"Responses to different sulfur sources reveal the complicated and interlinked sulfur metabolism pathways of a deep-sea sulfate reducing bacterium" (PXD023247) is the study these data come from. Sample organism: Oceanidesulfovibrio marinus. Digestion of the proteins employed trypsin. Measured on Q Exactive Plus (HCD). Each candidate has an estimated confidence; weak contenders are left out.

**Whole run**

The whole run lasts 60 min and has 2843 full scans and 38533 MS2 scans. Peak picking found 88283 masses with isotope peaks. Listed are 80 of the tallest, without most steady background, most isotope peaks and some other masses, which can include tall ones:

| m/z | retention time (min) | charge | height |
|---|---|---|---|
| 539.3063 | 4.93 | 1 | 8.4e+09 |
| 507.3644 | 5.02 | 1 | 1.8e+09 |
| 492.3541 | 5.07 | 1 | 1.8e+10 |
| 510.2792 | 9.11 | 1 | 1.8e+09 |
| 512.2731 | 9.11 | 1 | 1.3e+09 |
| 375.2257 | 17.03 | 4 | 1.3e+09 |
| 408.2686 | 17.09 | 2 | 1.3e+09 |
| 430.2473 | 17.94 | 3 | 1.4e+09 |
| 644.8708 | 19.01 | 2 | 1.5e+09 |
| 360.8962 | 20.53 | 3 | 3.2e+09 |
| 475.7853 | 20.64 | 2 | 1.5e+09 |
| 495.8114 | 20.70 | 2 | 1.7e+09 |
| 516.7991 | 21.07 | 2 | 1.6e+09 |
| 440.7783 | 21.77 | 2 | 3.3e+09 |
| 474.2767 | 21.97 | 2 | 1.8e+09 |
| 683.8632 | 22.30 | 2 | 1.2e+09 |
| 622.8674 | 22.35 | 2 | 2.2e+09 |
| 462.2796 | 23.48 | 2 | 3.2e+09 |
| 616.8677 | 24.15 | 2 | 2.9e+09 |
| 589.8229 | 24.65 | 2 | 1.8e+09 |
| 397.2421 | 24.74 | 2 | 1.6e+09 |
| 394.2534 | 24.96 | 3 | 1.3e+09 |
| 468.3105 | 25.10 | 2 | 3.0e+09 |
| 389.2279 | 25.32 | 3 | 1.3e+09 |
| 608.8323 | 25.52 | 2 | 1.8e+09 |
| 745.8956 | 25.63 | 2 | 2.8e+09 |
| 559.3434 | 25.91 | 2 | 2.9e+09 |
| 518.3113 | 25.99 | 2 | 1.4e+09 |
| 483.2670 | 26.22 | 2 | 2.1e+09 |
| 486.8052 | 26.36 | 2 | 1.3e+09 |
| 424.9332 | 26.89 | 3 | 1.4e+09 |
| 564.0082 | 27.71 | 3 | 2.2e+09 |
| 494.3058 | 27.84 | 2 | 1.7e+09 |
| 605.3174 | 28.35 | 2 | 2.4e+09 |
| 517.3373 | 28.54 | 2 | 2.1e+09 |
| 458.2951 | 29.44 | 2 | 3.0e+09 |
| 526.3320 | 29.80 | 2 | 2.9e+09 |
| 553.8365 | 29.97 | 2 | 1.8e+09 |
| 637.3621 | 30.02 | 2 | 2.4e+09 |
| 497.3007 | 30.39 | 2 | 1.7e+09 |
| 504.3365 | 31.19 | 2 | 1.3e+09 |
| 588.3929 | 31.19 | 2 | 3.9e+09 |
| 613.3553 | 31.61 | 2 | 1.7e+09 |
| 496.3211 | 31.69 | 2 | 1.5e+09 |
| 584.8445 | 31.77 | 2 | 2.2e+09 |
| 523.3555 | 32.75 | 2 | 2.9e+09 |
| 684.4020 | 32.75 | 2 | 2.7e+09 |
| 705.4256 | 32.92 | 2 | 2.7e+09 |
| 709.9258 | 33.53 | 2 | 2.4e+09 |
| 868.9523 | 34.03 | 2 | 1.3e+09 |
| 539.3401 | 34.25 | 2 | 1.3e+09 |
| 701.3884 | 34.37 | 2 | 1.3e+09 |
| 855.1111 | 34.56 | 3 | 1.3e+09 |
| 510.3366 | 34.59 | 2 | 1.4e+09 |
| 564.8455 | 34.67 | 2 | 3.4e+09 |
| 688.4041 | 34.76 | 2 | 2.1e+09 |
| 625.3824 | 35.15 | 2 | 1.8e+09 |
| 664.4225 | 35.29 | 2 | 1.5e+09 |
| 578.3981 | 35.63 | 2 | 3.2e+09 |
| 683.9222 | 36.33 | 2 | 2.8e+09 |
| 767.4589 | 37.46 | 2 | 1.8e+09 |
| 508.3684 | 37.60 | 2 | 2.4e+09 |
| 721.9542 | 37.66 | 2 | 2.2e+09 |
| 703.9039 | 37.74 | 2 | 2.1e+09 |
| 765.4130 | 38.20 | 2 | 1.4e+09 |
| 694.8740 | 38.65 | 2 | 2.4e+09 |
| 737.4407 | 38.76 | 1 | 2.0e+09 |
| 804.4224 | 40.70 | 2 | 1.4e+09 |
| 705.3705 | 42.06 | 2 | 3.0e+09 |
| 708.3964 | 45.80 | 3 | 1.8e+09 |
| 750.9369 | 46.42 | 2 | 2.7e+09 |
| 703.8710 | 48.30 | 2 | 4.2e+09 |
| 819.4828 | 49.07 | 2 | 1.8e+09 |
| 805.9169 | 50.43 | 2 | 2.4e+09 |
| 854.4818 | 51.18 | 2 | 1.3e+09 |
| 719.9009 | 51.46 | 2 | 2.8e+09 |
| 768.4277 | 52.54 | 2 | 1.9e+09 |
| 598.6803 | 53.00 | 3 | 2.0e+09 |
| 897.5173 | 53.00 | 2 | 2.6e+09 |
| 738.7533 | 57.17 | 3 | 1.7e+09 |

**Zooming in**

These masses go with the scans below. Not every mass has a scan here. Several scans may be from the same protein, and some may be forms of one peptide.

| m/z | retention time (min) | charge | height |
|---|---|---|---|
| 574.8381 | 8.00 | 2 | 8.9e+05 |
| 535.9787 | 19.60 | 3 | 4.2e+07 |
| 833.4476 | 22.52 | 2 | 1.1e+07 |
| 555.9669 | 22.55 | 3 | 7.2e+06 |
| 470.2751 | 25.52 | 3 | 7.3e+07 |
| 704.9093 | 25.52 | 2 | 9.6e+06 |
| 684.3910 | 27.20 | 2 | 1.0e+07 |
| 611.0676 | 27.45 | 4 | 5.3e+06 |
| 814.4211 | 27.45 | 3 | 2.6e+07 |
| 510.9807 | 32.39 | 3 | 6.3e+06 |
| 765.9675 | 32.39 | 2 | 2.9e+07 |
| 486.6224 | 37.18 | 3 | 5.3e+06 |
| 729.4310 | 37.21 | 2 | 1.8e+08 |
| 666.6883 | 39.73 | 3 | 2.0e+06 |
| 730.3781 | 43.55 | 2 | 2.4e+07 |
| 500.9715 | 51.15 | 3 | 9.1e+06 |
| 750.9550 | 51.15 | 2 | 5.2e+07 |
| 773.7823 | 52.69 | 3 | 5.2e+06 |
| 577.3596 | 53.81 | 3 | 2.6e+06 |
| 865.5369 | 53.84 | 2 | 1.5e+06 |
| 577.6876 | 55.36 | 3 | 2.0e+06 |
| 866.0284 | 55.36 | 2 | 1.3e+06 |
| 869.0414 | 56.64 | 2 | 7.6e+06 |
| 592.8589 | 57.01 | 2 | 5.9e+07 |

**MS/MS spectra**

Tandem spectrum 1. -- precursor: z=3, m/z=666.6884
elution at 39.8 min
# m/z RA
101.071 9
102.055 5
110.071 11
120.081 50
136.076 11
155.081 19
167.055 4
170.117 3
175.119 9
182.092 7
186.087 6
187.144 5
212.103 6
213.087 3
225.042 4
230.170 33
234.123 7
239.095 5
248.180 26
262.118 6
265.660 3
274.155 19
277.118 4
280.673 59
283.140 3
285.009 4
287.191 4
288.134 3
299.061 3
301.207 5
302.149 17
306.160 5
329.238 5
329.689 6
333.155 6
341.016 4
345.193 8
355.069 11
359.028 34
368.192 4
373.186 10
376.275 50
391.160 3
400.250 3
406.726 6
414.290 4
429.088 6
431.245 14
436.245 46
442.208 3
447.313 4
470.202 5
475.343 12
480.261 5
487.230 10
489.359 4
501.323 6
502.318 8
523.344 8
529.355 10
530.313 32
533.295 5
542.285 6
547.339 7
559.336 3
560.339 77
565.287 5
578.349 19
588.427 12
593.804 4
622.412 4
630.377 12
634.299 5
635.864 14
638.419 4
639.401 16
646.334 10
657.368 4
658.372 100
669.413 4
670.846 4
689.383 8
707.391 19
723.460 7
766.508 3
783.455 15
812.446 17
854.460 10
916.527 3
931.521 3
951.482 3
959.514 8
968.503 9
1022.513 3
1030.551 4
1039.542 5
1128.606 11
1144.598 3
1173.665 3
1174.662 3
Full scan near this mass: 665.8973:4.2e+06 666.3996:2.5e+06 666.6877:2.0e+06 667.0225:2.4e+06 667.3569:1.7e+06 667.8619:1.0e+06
Fragment assignments:
mz,ion
376.275,y1
578.349,y2
707.391,y3
854.460,y4
968.503,y5
1039.542,y6
593.804,y7(2+)
670.846,y9(2+)
287.191,b1
431.245,b3
530.313,b4
658.372,b5
812.446,b7
959.514,b8
1030.551,b9
1144.598,b10
560.339,y2-18
689.383,y3-18
345.193,y3-18(2+)
951.482,y5-17
1022.513,y6-17
502.318,a4
630.377,a5
931.521,a8
283.140,int QPG
302.149,int PGF
333.155,int FAN
373.186,int PGFA
391.160,int NFE
487.230,int PGFAN
634.299,int PGFANF
101.071,immonium Q
102.055,immonium E
120.081,immonium F
230.170,cleaved tag
Proposed sequence: [TMT6plex]-GGSVQPGFANFEW[Oxidation]K[TMT6plex] [90%]

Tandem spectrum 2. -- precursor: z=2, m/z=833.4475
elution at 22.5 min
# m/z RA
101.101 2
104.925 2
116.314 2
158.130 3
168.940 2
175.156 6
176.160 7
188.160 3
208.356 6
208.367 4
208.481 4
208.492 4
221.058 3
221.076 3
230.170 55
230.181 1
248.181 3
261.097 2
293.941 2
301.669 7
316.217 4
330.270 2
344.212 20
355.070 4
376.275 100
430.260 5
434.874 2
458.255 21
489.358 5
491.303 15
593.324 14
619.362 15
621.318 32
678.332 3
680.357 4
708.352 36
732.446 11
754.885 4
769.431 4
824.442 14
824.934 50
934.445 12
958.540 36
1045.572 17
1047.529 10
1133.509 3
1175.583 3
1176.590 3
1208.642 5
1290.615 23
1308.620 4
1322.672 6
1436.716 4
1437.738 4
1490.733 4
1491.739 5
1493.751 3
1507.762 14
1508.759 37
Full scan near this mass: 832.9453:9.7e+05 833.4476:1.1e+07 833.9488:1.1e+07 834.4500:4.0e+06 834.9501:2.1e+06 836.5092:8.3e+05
Fragment assignments:
mz,ion
376.275,y1
491.303,y2
619.362,y3
732.446,y4
958.540,y6
1045.572,y7
1208.642,y8
1322.672,y9
344.212,b1
458.255,b2
621.318,b3
708.352,b4
934.445,b6
1047.529,b7
1175.583,b8
1290.615,b9
316.217,a1
430.260,a2
593.324,a3
680.357,a4
824.442,precursor-18(2+)
824.934,precursor-17(2+)
230.170,cleaved tag
1176.590,b8 M+1
Proposed sequence: [TMT6plex]-NNYSPEIQDK[TMT6plex] [99%]

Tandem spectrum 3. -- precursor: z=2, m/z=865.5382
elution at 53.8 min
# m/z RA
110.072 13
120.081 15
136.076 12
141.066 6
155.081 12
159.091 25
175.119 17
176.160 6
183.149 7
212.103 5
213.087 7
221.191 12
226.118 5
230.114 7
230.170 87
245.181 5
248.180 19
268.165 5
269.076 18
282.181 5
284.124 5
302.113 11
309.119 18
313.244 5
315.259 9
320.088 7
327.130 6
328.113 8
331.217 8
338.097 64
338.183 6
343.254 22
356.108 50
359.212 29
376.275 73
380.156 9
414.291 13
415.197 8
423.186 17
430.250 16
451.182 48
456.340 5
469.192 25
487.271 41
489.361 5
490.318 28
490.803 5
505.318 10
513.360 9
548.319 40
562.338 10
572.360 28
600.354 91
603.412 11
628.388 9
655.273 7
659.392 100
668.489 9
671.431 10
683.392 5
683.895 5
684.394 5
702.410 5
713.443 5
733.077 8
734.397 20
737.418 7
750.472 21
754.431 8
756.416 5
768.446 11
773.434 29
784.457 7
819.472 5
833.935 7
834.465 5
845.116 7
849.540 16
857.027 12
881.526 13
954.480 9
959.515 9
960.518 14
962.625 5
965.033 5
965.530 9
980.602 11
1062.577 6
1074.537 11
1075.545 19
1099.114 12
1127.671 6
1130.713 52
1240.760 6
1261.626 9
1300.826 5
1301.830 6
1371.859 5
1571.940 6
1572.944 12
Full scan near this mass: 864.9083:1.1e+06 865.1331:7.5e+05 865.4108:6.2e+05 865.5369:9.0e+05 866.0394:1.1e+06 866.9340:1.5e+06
Fragment assignments:
mz,ion
376.275,y1
490.318,y2
603.412,y3
750.472,y4
849.540,y5
962.625,y6
1130.713,y8
1300.826,y10
1371.859,y11
359.212,b1
430.250,b2
487.271,b3
600.354,b4
768.446,b6
881.526,b7
980.602,b8
1127.671,b9
1240.760,b10
331.217,a1
572.360,a4
857.027,precursor-17(2+)
268.165,int GLP
282.181,int LPA
120.081,immonium F
230.170,cleaved tag
1301.830,y10 M+1
Proposed sequence: [TMT6plex]-EAGLPAIVFINK[TMT6plex] [99%]

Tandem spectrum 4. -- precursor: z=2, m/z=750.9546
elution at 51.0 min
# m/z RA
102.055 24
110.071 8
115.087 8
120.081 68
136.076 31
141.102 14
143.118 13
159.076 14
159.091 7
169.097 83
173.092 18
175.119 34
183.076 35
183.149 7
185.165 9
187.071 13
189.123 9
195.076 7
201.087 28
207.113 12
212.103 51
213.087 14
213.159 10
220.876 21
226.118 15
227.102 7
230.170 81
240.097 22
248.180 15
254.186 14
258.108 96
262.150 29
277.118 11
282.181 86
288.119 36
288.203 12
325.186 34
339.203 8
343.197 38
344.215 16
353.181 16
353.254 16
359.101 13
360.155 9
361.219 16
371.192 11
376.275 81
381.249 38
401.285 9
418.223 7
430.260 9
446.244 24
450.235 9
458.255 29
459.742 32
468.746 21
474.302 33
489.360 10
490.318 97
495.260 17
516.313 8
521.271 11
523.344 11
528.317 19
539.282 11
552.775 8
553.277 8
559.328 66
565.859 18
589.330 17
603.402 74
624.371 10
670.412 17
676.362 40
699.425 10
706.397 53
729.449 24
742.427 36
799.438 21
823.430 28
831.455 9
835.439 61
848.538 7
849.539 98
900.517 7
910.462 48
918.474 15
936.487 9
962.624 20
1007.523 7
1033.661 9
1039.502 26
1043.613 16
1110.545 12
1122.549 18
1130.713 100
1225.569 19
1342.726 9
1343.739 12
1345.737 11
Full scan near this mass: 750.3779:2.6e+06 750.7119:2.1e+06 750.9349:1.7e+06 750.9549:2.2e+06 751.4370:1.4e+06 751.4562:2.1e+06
Relative to scan 3, the neutral mass is about 229.17 Da lighter. Shared peaks include that scan's y1, y2, y3, y5, y6 and y8. Moved by the same mass: scan 3's b2 to 201.087, b3 to 258.108, b4 to 371.192, b6 to 539.282.
Fragment assignments:
mz,ion
376.275,y1
490.318,y2
603.402,y3
849.539,y5
962.624,y6
1033.661,y7
1130.713,y8
565.859,y8(2+)
201.087,b2
258.108,b3
371.192,b4
539.282,b6
183.076,b2-18
240.097,b3-18
353.181,b4-18
450.235,b5-18
521.271,b6-18
102.055,a1
173.092,a2
343.197,a4
282.181,int LPA
339.203,int AGLP
381.249,int PAIV
528.317,int PAIVF
120.081,immonium F
230.170,cleaved tag
Proposed sequence: EAGLPAIVFINK[TMT6plex] [99%]

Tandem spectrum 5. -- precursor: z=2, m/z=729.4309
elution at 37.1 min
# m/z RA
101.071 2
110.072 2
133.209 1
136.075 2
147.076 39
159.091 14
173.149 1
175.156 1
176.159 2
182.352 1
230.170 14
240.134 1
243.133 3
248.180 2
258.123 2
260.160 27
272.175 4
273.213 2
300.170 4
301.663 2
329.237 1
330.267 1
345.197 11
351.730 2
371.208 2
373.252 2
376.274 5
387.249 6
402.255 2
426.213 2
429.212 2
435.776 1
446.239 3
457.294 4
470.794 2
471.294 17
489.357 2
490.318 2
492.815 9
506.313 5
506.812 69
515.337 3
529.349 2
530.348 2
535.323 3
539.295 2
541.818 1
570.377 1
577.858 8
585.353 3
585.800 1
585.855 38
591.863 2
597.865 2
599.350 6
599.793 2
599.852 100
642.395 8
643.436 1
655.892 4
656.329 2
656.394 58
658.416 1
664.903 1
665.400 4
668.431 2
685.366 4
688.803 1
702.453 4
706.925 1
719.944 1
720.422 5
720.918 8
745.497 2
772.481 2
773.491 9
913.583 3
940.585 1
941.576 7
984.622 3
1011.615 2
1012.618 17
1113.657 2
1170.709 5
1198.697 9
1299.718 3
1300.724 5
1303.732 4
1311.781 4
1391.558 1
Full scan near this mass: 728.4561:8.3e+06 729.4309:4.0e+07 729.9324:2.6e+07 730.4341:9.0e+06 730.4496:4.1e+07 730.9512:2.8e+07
Fragment assignments:
mz,ion
147.076,y1
260.160,y2
446.239,y3
685.366,y6
1113.657,y8
345.197,b1
702.453,b2
773.491,b3
435.776,b4(2+)
941.576,b5
471.294,b5(2+)
1012.618,b6
506.812,b6(2+)
1198.697,b7
599.852,b7(2+)
1311.781,b8
656.394,b8(2+)
243.133,y2-17
429.212,y3-17
745.497,a3
913.583,a5
984.622,a6
1170.709,a7
720.422,precursor-18(2+)
720.918,precursor-17(2+)
240.134,int APA
258.123,int AW
272.175,int WL-28
300.170,int WL
371.208,int AWL
426.213,int PAAW
539.295,int PAAWL
101.071,immonium Q
159.091,immonium W
230.170,cleaved tag
Proposed sequence: [TMT6plex]-DK[TMT6plex]APAAWLQ [99%]

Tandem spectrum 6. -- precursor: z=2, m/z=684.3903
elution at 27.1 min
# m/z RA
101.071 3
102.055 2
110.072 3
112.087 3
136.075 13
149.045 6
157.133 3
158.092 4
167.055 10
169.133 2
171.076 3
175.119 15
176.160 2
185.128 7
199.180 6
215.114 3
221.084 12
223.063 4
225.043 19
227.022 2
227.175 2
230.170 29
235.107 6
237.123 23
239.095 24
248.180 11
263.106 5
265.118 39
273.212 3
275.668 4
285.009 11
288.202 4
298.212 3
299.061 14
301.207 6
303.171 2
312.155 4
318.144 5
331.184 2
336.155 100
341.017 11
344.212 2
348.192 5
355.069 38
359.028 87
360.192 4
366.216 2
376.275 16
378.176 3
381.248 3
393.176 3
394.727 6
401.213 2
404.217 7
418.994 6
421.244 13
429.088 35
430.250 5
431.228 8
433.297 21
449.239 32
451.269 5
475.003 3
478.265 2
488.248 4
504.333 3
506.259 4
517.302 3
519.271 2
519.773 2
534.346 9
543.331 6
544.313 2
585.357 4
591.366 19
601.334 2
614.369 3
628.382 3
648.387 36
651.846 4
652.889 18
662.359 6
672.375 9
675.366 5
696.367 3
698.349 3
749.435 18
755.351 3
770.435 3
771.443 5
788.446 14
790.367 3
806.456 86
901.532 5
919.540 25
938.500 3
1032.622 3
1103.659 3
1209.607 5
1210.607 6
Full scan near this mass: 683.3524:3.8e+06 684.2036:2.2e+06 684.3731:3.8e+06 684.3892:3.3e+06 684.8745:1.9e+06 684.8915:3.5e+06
Fragment assignments:
mz,ion
376.275,y1
433.297,y2
534.346,y3
591.366,y4
648.387,y5
749.435,y6
806.456,y7
919.540,y8
1032.622,y9
1103.659,y10
265.118,b2
336.155,b3
449.239,b4
366.216,y6-18(2+)
788.446,y7-18
394.727,y7-18(2+)
901.532,y8-18
451.269,y8-18(2+)
543.331,y10-18(2+)
318.144,b3-18
431.228,b4-18
544.313,b5-18
601.334,b6-18
237.123,a2
421.244,a4
157.133,int AL-28
185.128,int AL
199.180,int LI-28
227.175,int LI
235.107,int YA
298.212,int ALI
348.192,int YAL
136.075,immonium Y
230.170,cleaved tag
Proposed sequence: TYALIGTGGTGK[TMT6plex] [99%]

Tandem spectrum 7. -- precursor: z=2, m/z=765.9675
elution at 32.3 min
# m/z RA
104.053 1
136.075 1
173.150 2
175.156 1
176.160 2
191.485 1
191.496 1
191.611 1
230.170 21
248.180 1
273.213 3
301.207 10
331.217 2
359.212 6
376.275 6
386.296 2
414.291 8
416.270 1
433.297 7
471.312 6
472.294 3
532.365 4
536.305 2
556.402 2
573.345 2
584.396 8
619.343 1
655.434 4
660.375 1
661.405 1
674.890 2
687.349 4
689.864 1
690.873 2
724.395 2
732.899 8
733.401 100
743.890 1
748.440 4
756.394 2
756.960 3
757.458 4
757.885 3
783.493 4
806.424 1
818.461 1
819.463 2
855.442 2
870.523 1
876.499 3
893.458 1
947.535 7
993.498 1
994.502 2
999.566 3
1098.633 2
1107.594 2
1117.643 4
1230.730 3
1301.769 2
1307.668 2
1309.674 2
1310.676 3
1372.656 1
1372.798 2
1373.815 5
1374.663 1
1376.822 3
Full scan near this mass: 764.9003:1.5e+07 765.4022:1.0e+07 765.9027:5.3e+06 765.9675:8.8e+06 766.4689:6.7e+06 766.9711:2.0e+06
Fragment assignments:
mz,ion
376.275,y1
433.297,y2
532.365,y3
661.405,y4
748.440,y5
876.499,y6
947.535,y7
1117.643,y9
1230.730,y10
301.207,b1
414.291,b2
471.312,b3
584.396,b4
655.434,b5
783.493,b6
870.523,b7
999.566,b8
1098.633,b9
416.270,y2-17
273.213,a1
386.296,a2
556.402,a4
756.960,precursor-18(2+)
757.458,precursor-17(2+)
230.170,cleaved tag
Proposed sequence: [TMT6plex]-ALGIAQSEVGK[TMT6plex] [99%]

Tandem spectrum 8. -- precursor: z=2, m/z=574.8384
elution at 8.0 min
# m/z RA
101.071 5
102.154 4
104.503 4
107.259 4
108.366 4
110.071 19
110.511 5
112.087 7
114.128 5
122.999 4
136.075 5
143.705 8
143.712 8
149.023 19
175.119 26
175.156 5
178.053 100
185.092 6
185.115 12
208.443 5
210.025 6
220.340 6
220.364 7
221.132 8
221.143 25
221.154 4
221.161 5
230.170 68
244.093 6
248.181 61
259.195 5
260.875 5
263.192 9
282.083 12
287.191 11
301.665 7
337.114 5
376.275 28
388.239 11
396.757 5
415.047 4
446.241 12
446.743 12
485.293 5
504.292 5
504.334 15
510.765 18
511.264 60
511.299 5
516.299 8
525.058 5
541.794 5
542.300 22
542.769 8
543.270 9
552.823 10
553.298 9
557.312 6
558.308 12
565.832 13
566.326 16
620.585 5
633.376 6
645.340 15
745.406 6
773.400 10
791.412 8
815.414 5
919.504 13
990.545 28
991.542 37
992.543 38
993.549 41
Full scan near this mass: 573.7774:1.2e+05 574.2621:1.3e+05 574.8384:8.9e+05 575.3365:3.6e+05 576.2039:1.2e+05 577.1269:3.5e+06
Fragment assignments: no ion series assigned
Proposed sequence: unassigned

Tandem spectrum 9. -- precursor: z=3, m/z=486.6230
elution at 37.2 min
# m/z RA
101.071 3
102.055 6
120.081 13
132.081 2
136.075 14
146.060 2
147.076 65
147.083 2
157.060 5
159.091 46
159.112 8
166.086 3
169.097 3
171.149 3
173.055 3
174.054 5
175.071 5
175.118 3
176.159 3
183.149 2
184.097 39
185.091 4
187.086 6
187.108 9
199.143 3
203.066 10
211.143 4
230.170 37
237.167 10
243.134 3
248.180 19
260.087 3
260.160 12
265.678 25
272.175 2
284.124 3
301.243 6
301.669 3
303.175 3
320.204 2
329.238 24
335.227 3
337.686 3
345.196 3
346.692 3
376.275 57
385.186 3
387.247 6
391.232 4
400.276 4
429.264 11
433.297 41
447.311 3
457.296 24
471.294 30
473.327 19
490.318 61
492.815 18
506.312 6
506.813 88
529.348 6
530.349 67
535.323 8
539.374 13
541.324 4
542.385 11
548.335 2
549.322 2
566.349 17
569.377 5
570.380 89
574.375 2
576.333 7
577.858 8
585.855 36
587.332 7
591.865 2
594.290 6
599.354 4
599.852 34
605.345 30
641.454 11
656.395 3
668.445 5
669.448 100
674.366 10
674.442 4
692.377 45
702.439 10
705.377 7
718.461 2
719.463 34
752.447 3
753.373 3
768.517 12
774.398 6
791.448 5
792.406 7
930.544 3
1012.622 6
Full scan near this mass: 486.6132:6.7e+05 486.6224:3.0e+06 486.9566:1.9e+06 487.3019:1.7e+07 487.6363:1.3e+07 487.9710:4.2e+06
The same neutral mass as scan 5, in a different charge state and at about the same time. Recurring here: scan 5's b1, b5(2+), b6, b6(2+), b7(2+), b8(2+), y1 and y2.
Fragment assignments:
mz,ion
147.076,y1
260.160,y2
345.196,b1
387.247,b3(2+)
471.294,b5(2+)
1012.622,b6
506.813,b6(2+)
599.852,b7(2+)
656.395,b8(2+)
243.134,y2-17
101.071,immonium Q
159.091,immonium W
230.170,cleaved tag
Proposed sequence: [TMT6plex]-DK[TMT6plex]APAAWLQ [95%]

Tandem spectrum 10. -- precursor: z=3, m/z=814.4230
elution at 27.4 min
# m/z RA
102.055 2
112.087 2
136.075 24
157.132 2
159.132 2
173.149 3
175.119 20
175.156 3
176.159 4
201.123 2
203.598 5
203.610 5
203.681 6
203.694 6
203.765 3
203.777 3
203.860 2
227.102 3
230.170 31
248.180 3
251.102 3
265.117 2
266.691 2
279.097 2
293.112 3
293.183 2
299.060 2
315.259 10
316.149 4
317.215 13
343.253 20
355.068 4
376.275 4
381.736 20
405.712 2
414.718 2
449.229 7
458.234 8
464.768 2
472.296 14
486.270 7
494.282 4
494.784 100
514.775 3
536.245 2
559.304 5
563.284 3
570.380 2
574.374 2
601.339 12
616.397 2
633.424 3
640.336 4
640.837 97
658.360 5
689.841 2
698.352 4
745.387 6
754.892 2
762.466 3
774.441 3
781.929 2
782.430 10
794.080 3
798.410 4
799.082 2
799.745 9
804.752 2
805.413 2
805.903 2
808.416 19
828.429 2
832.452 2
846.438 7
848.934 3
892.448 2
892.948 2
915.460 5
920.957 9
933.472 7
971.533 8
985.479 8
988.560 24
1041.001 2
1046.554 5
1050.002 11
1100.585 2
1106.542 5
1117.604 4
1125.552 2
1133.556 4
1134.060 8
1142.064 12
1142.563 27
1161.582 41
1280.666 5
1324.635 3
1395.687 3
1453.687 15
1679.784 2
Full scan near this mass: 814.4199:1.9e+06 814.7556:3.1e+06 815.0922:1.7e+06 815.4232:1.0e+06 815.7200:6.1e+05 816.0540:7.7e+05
Fragment assignments:
mz,ion
175.119,y1
266.691,y2(2+)
633.424,y3
317.215,y3(2+)
762.466,y4
381.736,y4(2+)
988.560,y6
494.784,y6(2+)
1117.604,y7
559.304,y7(2+)
1280.666,y8
640.837,y8(2+)
1395.687,y9
698.352,y9(2+)
754.892,y10(2+)
798.410,y11(2+)
848.934,y12(2+)
892.448,y13(2+)
920.957,y14(2+)
985.479,y15(2+)
1050.002,y16(2+)
343.253,b1
472.296,b2
601.339,b3
658.360,b4
745.387,b5
846.438,b6
933.472,b7
1046.554,b8
1161.582,b9
1324.635,b10
1453.687,b11
1679.784,b13
1134.060,b16(2+)
616.397,y3-17
971.533,y6-17
486.270,y6-17(2+)
1100.585,y7-17
689.841,y9-17(2+)
1041.001,y16-18(2+)
828.429,b6-18
915.460,b7-18
1125.552,b16-17(2+)
315.259,a1
808.416,precursor-18(3+)
201.123,int SL
227.102,int EP
251.102,int DY-28
265.117,int YE-28
279.097,int DY
293.112,int YE
316.149,int SLD
102.055,immonium E
112.087,immonium R-17
136.075,immonium Y
230.170,cleaved tag
892.948,y13(2+) M+1
Proposed sequence: [TMT6plex]-IEEGSTSLDYEPEETK[TMT6plex]R [99%]

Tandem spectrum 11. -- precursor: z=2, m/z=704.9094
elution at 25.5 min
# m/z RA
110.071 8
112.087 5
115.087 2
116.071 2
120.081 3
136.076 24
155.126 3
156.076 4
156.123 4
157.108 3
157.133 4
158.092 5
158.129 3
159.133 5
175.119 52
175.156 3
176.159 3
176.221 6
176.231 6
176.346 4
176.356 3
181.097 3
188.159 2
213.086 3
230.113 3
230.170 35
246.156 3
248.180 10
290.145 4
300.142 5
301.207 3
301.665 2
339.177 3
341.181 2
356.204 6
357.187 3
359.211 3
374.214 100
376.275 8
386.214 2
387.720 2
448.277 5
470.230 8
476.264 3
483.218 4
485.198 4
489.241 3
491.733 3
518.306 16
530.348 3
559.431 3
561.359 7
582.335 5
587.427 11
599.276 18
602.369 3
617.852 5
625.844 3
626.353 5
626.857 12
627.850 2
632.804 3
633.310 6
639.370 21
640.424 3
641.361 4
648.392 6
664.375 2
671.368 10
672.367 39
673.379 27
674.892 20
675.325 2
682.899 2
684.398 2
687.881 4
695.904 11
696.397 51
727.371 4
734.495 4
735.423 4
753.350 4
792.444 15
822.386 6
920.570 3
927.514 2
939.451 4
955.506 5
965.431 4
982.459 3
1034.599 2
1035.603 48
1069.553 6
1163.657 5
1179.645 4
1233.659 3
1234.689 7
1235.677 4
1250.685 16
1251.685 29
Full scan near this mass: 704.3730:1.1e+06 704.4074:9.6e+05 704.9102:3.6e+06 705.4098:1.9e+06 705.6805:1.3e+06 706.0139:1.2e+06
Fragment assignments:
mz,ion
175.119,y1
246.156,y2
374.214,y3
489.241,y4
675.325,y5
822.386,y6
587.427,b1
734.495,b2
920.570,b3
1035.603,b4
518.306,b4(2+)
1163.657,b5
582.335,b5(2+)
1234.689,b6
617.852,b6(2+)
157.108,y1-18
158.092,y1-17
356.204,y3-18
357.187,y3-17
559.431,a1
695.904,precursor-18(2+)
696.397,precursor-17(2+)
112.087,immonium R-17
120.081,immonium F
230.170,cleaved tag
Proposed sequence: [TMT6plex]-K[TMT6plex]FWDQAR [99%]

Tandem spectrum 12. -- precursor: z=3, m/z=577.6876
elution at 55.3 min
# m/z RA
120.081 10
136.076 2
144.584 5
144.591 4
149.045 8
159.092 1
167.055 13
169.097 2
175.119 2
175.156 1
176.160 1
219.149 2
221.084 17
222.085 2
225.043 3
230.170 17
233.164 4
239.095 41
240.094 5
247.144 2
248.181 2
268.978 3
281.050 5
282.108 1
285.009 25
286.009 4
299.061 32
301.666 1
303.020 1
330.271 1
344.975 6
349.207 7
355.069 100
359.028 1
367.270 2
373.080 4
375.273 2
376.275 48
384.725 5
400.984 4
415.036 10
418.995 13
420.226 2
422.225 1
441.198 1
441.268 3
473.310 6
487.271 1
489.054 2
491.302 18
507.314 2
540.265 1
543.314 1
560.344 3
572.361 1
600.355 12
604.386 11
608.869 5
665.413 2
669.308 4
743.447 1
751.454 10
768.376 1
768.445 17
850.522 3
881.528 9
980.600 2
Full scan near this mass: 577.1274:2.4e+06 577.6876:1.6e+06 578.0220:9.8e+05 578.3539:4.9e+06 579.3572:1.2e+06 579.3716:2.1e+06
Compared with scan 3, the neutral mass is about 0.98 Da heavier. The peaks in common include scan 3's b3, b4, b6, b7, b8 and y1. Shifted by that mass: scan 3's y2 to 491.302, y3 to 604.386, y4 to 751.454, y5 to 850.522.
Fragment assignments:
mz,ion
376.275,y1
491.302,y2
604.386,y3
751.454,y4
850.522,y5
487.271,b3
600.355,b4
768.445,b6
881.528,b7
980.600,b8
572.361,a4
473.310,int IVFI
120.081,immonium F
230.170,cleaved tag
Proposed sequence: [TMT6plex]-EAGLPAIVFIN[Deamidated]K[TMT6plex] [99%]

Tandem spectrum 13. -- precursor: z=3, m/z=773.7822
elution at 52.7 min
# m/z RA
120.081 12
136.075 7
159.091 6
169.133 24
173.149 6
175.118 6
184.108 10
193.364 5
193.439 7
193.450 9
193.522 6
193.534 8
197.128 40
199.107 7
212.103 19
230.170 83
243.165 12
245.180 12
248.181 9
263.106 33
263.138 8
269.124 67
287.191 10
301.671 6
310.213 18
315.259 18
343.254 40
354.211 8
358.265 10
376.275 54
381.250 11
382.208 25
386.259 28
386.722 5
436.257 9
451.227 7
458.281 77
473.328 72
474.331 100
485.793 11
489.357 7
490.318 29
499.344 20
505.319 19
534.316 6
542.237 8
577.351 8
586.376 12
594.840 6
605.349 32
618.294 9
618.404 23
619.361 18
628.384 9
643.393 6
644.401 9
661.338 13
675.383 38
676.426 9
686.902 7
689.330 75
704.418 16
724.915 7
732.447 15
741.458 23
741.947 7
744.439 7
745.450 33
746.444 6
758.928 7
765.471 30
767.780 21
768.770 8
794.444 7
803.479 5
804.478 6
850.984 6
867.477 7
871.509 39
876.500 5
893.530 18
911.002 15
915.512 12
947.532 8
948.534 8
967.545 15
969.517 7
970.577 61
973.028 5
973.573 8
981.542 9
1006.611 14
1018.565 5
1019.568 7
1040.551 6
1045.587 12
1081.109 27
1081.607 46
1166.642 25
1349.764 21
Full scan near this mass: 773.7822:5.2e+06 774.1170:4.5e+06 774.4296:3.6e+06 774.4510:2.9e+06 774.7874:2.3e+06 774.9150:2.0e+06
Fragment assignments: no ion series assigned
Proposed sequence: no peptide assigned

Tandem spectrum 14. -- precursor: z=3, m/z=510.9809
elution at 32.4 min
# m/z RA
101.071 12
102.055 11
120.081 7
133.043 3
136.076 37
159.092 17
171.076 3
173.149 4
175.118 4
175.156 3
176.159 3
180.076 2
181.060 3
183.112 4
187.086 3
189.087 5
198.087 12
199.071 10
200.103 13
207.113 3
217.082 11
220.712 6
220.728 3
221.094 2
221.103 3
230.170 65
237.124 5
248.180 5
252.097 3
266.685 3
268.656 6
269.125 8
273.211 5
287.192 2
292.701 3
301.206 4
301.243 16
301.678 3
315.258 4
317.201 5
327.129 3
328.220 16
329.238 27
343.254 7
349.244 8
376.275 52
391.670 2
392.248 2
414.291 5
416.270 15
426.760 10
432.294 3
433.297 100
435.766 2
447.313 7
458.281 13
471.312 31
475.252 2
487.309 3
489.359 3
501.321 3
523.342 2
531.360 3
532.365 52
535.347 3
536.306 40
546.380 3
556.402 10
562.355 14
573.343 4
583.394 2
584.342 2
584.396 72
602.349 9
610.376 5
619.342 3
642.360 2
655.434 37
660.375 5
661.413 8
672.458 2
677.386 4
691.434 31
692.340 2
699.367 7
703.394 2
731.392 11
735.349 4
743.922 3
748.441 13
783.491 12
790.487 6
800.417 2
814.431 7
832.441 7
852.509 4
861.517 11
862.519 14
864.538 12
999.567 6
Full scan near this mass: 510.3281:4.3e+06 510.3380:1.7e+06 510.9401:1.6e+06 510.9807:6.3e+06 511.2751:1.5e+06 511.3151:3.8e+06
Same neutral mass as scan 7, in a different charge state and at about the same time. The peaks in common include scan 7's b5, b6, b8, y1, y2, y3, y4 and y5.
Fragment assignments:
mz,ion
376.275,y1
433.297,y2
532.365,y3
266.685,y3(2+)
661.413,y4
748.441,y5
301.206,b1
414.291,b2
471.312,b3
584.396,b4
655.434,b5
783.491,b6
999.567,b8
416.270,y2-17
852.509,b7-18
273.211,a1
556.402,a4
101.071,immonium Q
102.055,immonium E
230.170,cleaved tag
Proposed sequence: [TMT6plex]-ALGIAQSEVGK[TMT6plex] [99%]
Apparently also in the isolation window: [TMT6plex]-SVWETYC[Carbamidomethyl]K[TMT6plex] (3+), giving y2 536.306, b3 602.349, y3 699.367, b4 731.392, y4 800.417, b5 832.441

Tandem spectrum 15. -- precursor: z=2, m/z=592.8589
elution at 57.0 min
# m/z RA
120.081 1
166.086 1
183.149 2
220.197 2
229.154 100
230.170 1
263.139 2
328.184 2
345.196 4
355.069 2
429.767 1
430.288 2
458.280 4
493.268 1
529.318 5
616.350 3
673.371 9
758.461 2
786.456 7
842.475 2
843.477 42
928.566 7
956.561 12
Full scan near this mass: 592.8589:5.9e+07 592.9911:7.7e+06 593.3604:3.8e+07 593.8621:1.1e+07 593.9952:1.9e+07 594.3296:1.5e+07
Fragment assignments:
mz,ion
229.154,y2
345.196,b1
458.280,b2
529.318,b3
616.350,b4
673.371,b5
786.456,b6
843.477,b7
956.561,b8
430.288,a2
758.461,a6
928.566,a8
230.170,cleaved tag
Proposed sequence: [TMT6plex]-DIASGLGLPL [98%]

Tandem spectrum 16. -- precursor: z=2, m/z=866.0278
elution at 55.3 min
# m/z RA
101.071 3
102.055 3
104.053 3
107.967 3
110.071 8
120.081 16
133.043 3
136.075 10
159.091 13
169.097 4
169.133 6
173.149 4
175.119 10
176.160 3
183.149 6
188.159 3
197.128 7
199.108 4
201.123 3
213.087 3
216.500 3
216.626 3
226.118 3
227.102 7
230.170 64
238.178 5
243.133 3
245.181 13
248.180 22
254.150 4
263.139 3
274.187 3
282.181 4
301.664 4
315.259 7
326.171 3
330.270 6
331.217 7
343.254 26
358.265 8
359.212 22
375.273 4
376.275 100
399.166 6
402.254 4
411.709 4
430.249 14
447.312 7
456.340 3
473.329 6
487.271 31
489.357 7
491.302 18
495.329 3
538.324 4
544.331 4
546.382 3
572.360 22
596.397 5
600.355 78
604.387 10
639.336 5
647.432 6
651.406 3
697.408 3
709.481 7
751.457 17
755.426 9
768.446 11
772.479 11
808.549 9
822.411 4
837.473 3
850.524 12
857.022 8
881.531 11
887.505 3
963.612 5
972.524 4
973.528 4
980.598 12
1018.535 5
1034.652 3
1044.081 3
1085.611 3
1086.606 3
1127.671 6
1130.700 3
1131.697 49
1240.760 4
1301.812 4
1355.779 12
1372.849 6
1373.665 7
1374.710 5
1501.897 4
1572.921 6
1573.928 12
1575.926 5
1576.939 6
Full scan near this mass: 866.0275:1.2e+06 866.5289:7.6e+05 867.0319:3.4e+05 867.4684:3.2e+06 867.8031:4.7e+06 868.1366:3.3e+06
Same neutral mass as scan 12, at another charge and at about the same time. Shared peaks include scan 12's b6, b7, b8, y1, y2, y3, y4 and y5.
Fragment assignments:
mz,ion
376.275,y1
491.302,y2
604.387,y3
751.457,y4
850.524,y5
963.612,y6
1034.652,y7
1131.697,y8
1301.812,y10
651.406,y10(2+)
1372.849,y11
359.212,b1
430.249,b2
487.271,b3
600.355,b4
697.408,b5
768.446,b6
881.531,b7
980.598,b8
1127.671,b9
1240.760,b10
1355.779,b11
358.265,y1-18
331.217,a1
402.254,a2
572.360,a4
857.022,precursor-18(2+)
169.097,int PA
282.181,int LPA
102.055,immonium E
120.081,immonium F
230.170,cleaved tag
Proposed sequence: [TMT6plex]-EAGLPAIVFIN[Deamidated]K[TMT6plex] [99%]

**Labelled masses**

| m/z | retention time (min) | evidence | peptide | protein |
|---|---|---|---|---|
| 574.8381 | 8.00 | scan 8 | unknown | - |
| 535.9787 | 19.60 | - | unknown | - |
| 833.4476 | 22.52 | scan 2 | [TMT6plex]-NNYSPEIQDK[TMT6plex] | HDOD domain-containing protein (A0A6P1ZPL7) |
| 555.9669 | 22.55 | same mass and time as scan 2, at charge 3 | [TMT6plex]-NNYSPEIQDK[TMT6plex] | HDOD domain-containing protein (A0A6P1ZPL7) |
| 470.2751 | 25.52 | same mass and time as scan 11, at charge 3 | [TMT6plex]-K[TMT6plex]FWDQAR | fusA |
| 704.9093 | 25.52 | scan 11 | [TMT6plex]-K[TMT6plex]FWDQAR | fusA |
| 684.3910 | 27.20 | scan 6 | TYALIGTGGTGK[TMT6plex] | fusA |
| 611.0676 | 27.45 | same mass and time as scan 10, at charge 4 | [TMT6plex]-IEEGSTSLDYEPEETK[TMT6plex]R | fusA |
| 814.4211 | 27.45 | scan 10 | [TMT6plex]-IEEGSTSLDYEPEETK[TMT6plex]R | fusA |
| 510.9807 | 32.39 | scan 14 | [TMT6plex]-ALGIAQSEVGK[TMT6plex] | DUF1318 domain-containing protein (A0ABX6NMS3) |
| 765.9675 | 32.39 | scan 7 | [TMT6plex]-ALGIAQSEVGK[TMT6plex] | DUF1318 domain-containing protein (A0ABX6NMS3) |
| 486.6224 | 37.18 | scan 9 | [TMT6plex]-DK[TMT6plex]APAAWLQ | DUF1318 domain-containing protein (A0ABX6NMS3) |
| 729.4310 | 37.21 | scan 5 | [TMT6plex]-DK[TMT6plex]APAAWLQ | DUF1318 domain-containing protein (A0ABX6NMS3) |
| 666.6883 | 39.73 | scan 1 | [TMT6plex]-GGSVQPGFANFEW[Oxidation]K[TMT6plex] | fusA |
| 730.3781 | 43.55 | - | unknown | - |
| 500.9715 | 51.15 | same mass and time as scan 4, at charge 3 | EAGLPAIVFINK[TMT6plex] | fusA |
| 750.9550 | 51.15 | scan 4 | EAGLPAIVFINK[TMT6plex] | fusA |
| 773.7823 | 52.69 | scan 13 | unknown | - |
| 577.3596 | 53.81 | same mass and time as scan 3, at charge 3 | [TMT6plex]-EAGLPAIVFINK[TMT6plex] | fusA |
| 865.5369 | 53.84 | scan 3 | [TMT6plex]-EAGLPAIVFINK[TMT6plex] | fusA |
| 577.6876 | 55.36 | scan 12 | [TMT6plex]-EAGLPAIVFIN[Deamidated]K[TMT6plex] | fusA |
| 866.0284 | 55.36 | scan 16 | [TMT6plex]-EAGLPAIVFIN[Deamidated]K[TMT6plex] | fusA |
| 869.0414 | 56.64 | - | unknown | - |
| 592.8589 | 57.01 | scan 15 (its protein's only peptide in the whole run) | [TMT6plex]-DIASGLGLPL | Uncharacterized protein (A0A6P1ZG22) (rests on one peptide) |

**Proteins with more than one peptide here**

- Scans 1, 3, 4, 6, 10, 11, 12 and 16: 5 peptides of Elongation factor G (fusA, A0A6P1ZPD8). These scans cover residues 10-21, 41-71 and 116-134 of its 686 residues.
- Scans 5, 7, 9 and 14: 2 peptides of DUF1318 domain-containing protein (E8L03_19740, A0ABX6NMS3). These scans cover residues 159-169 and 180-188 of its 188 residues.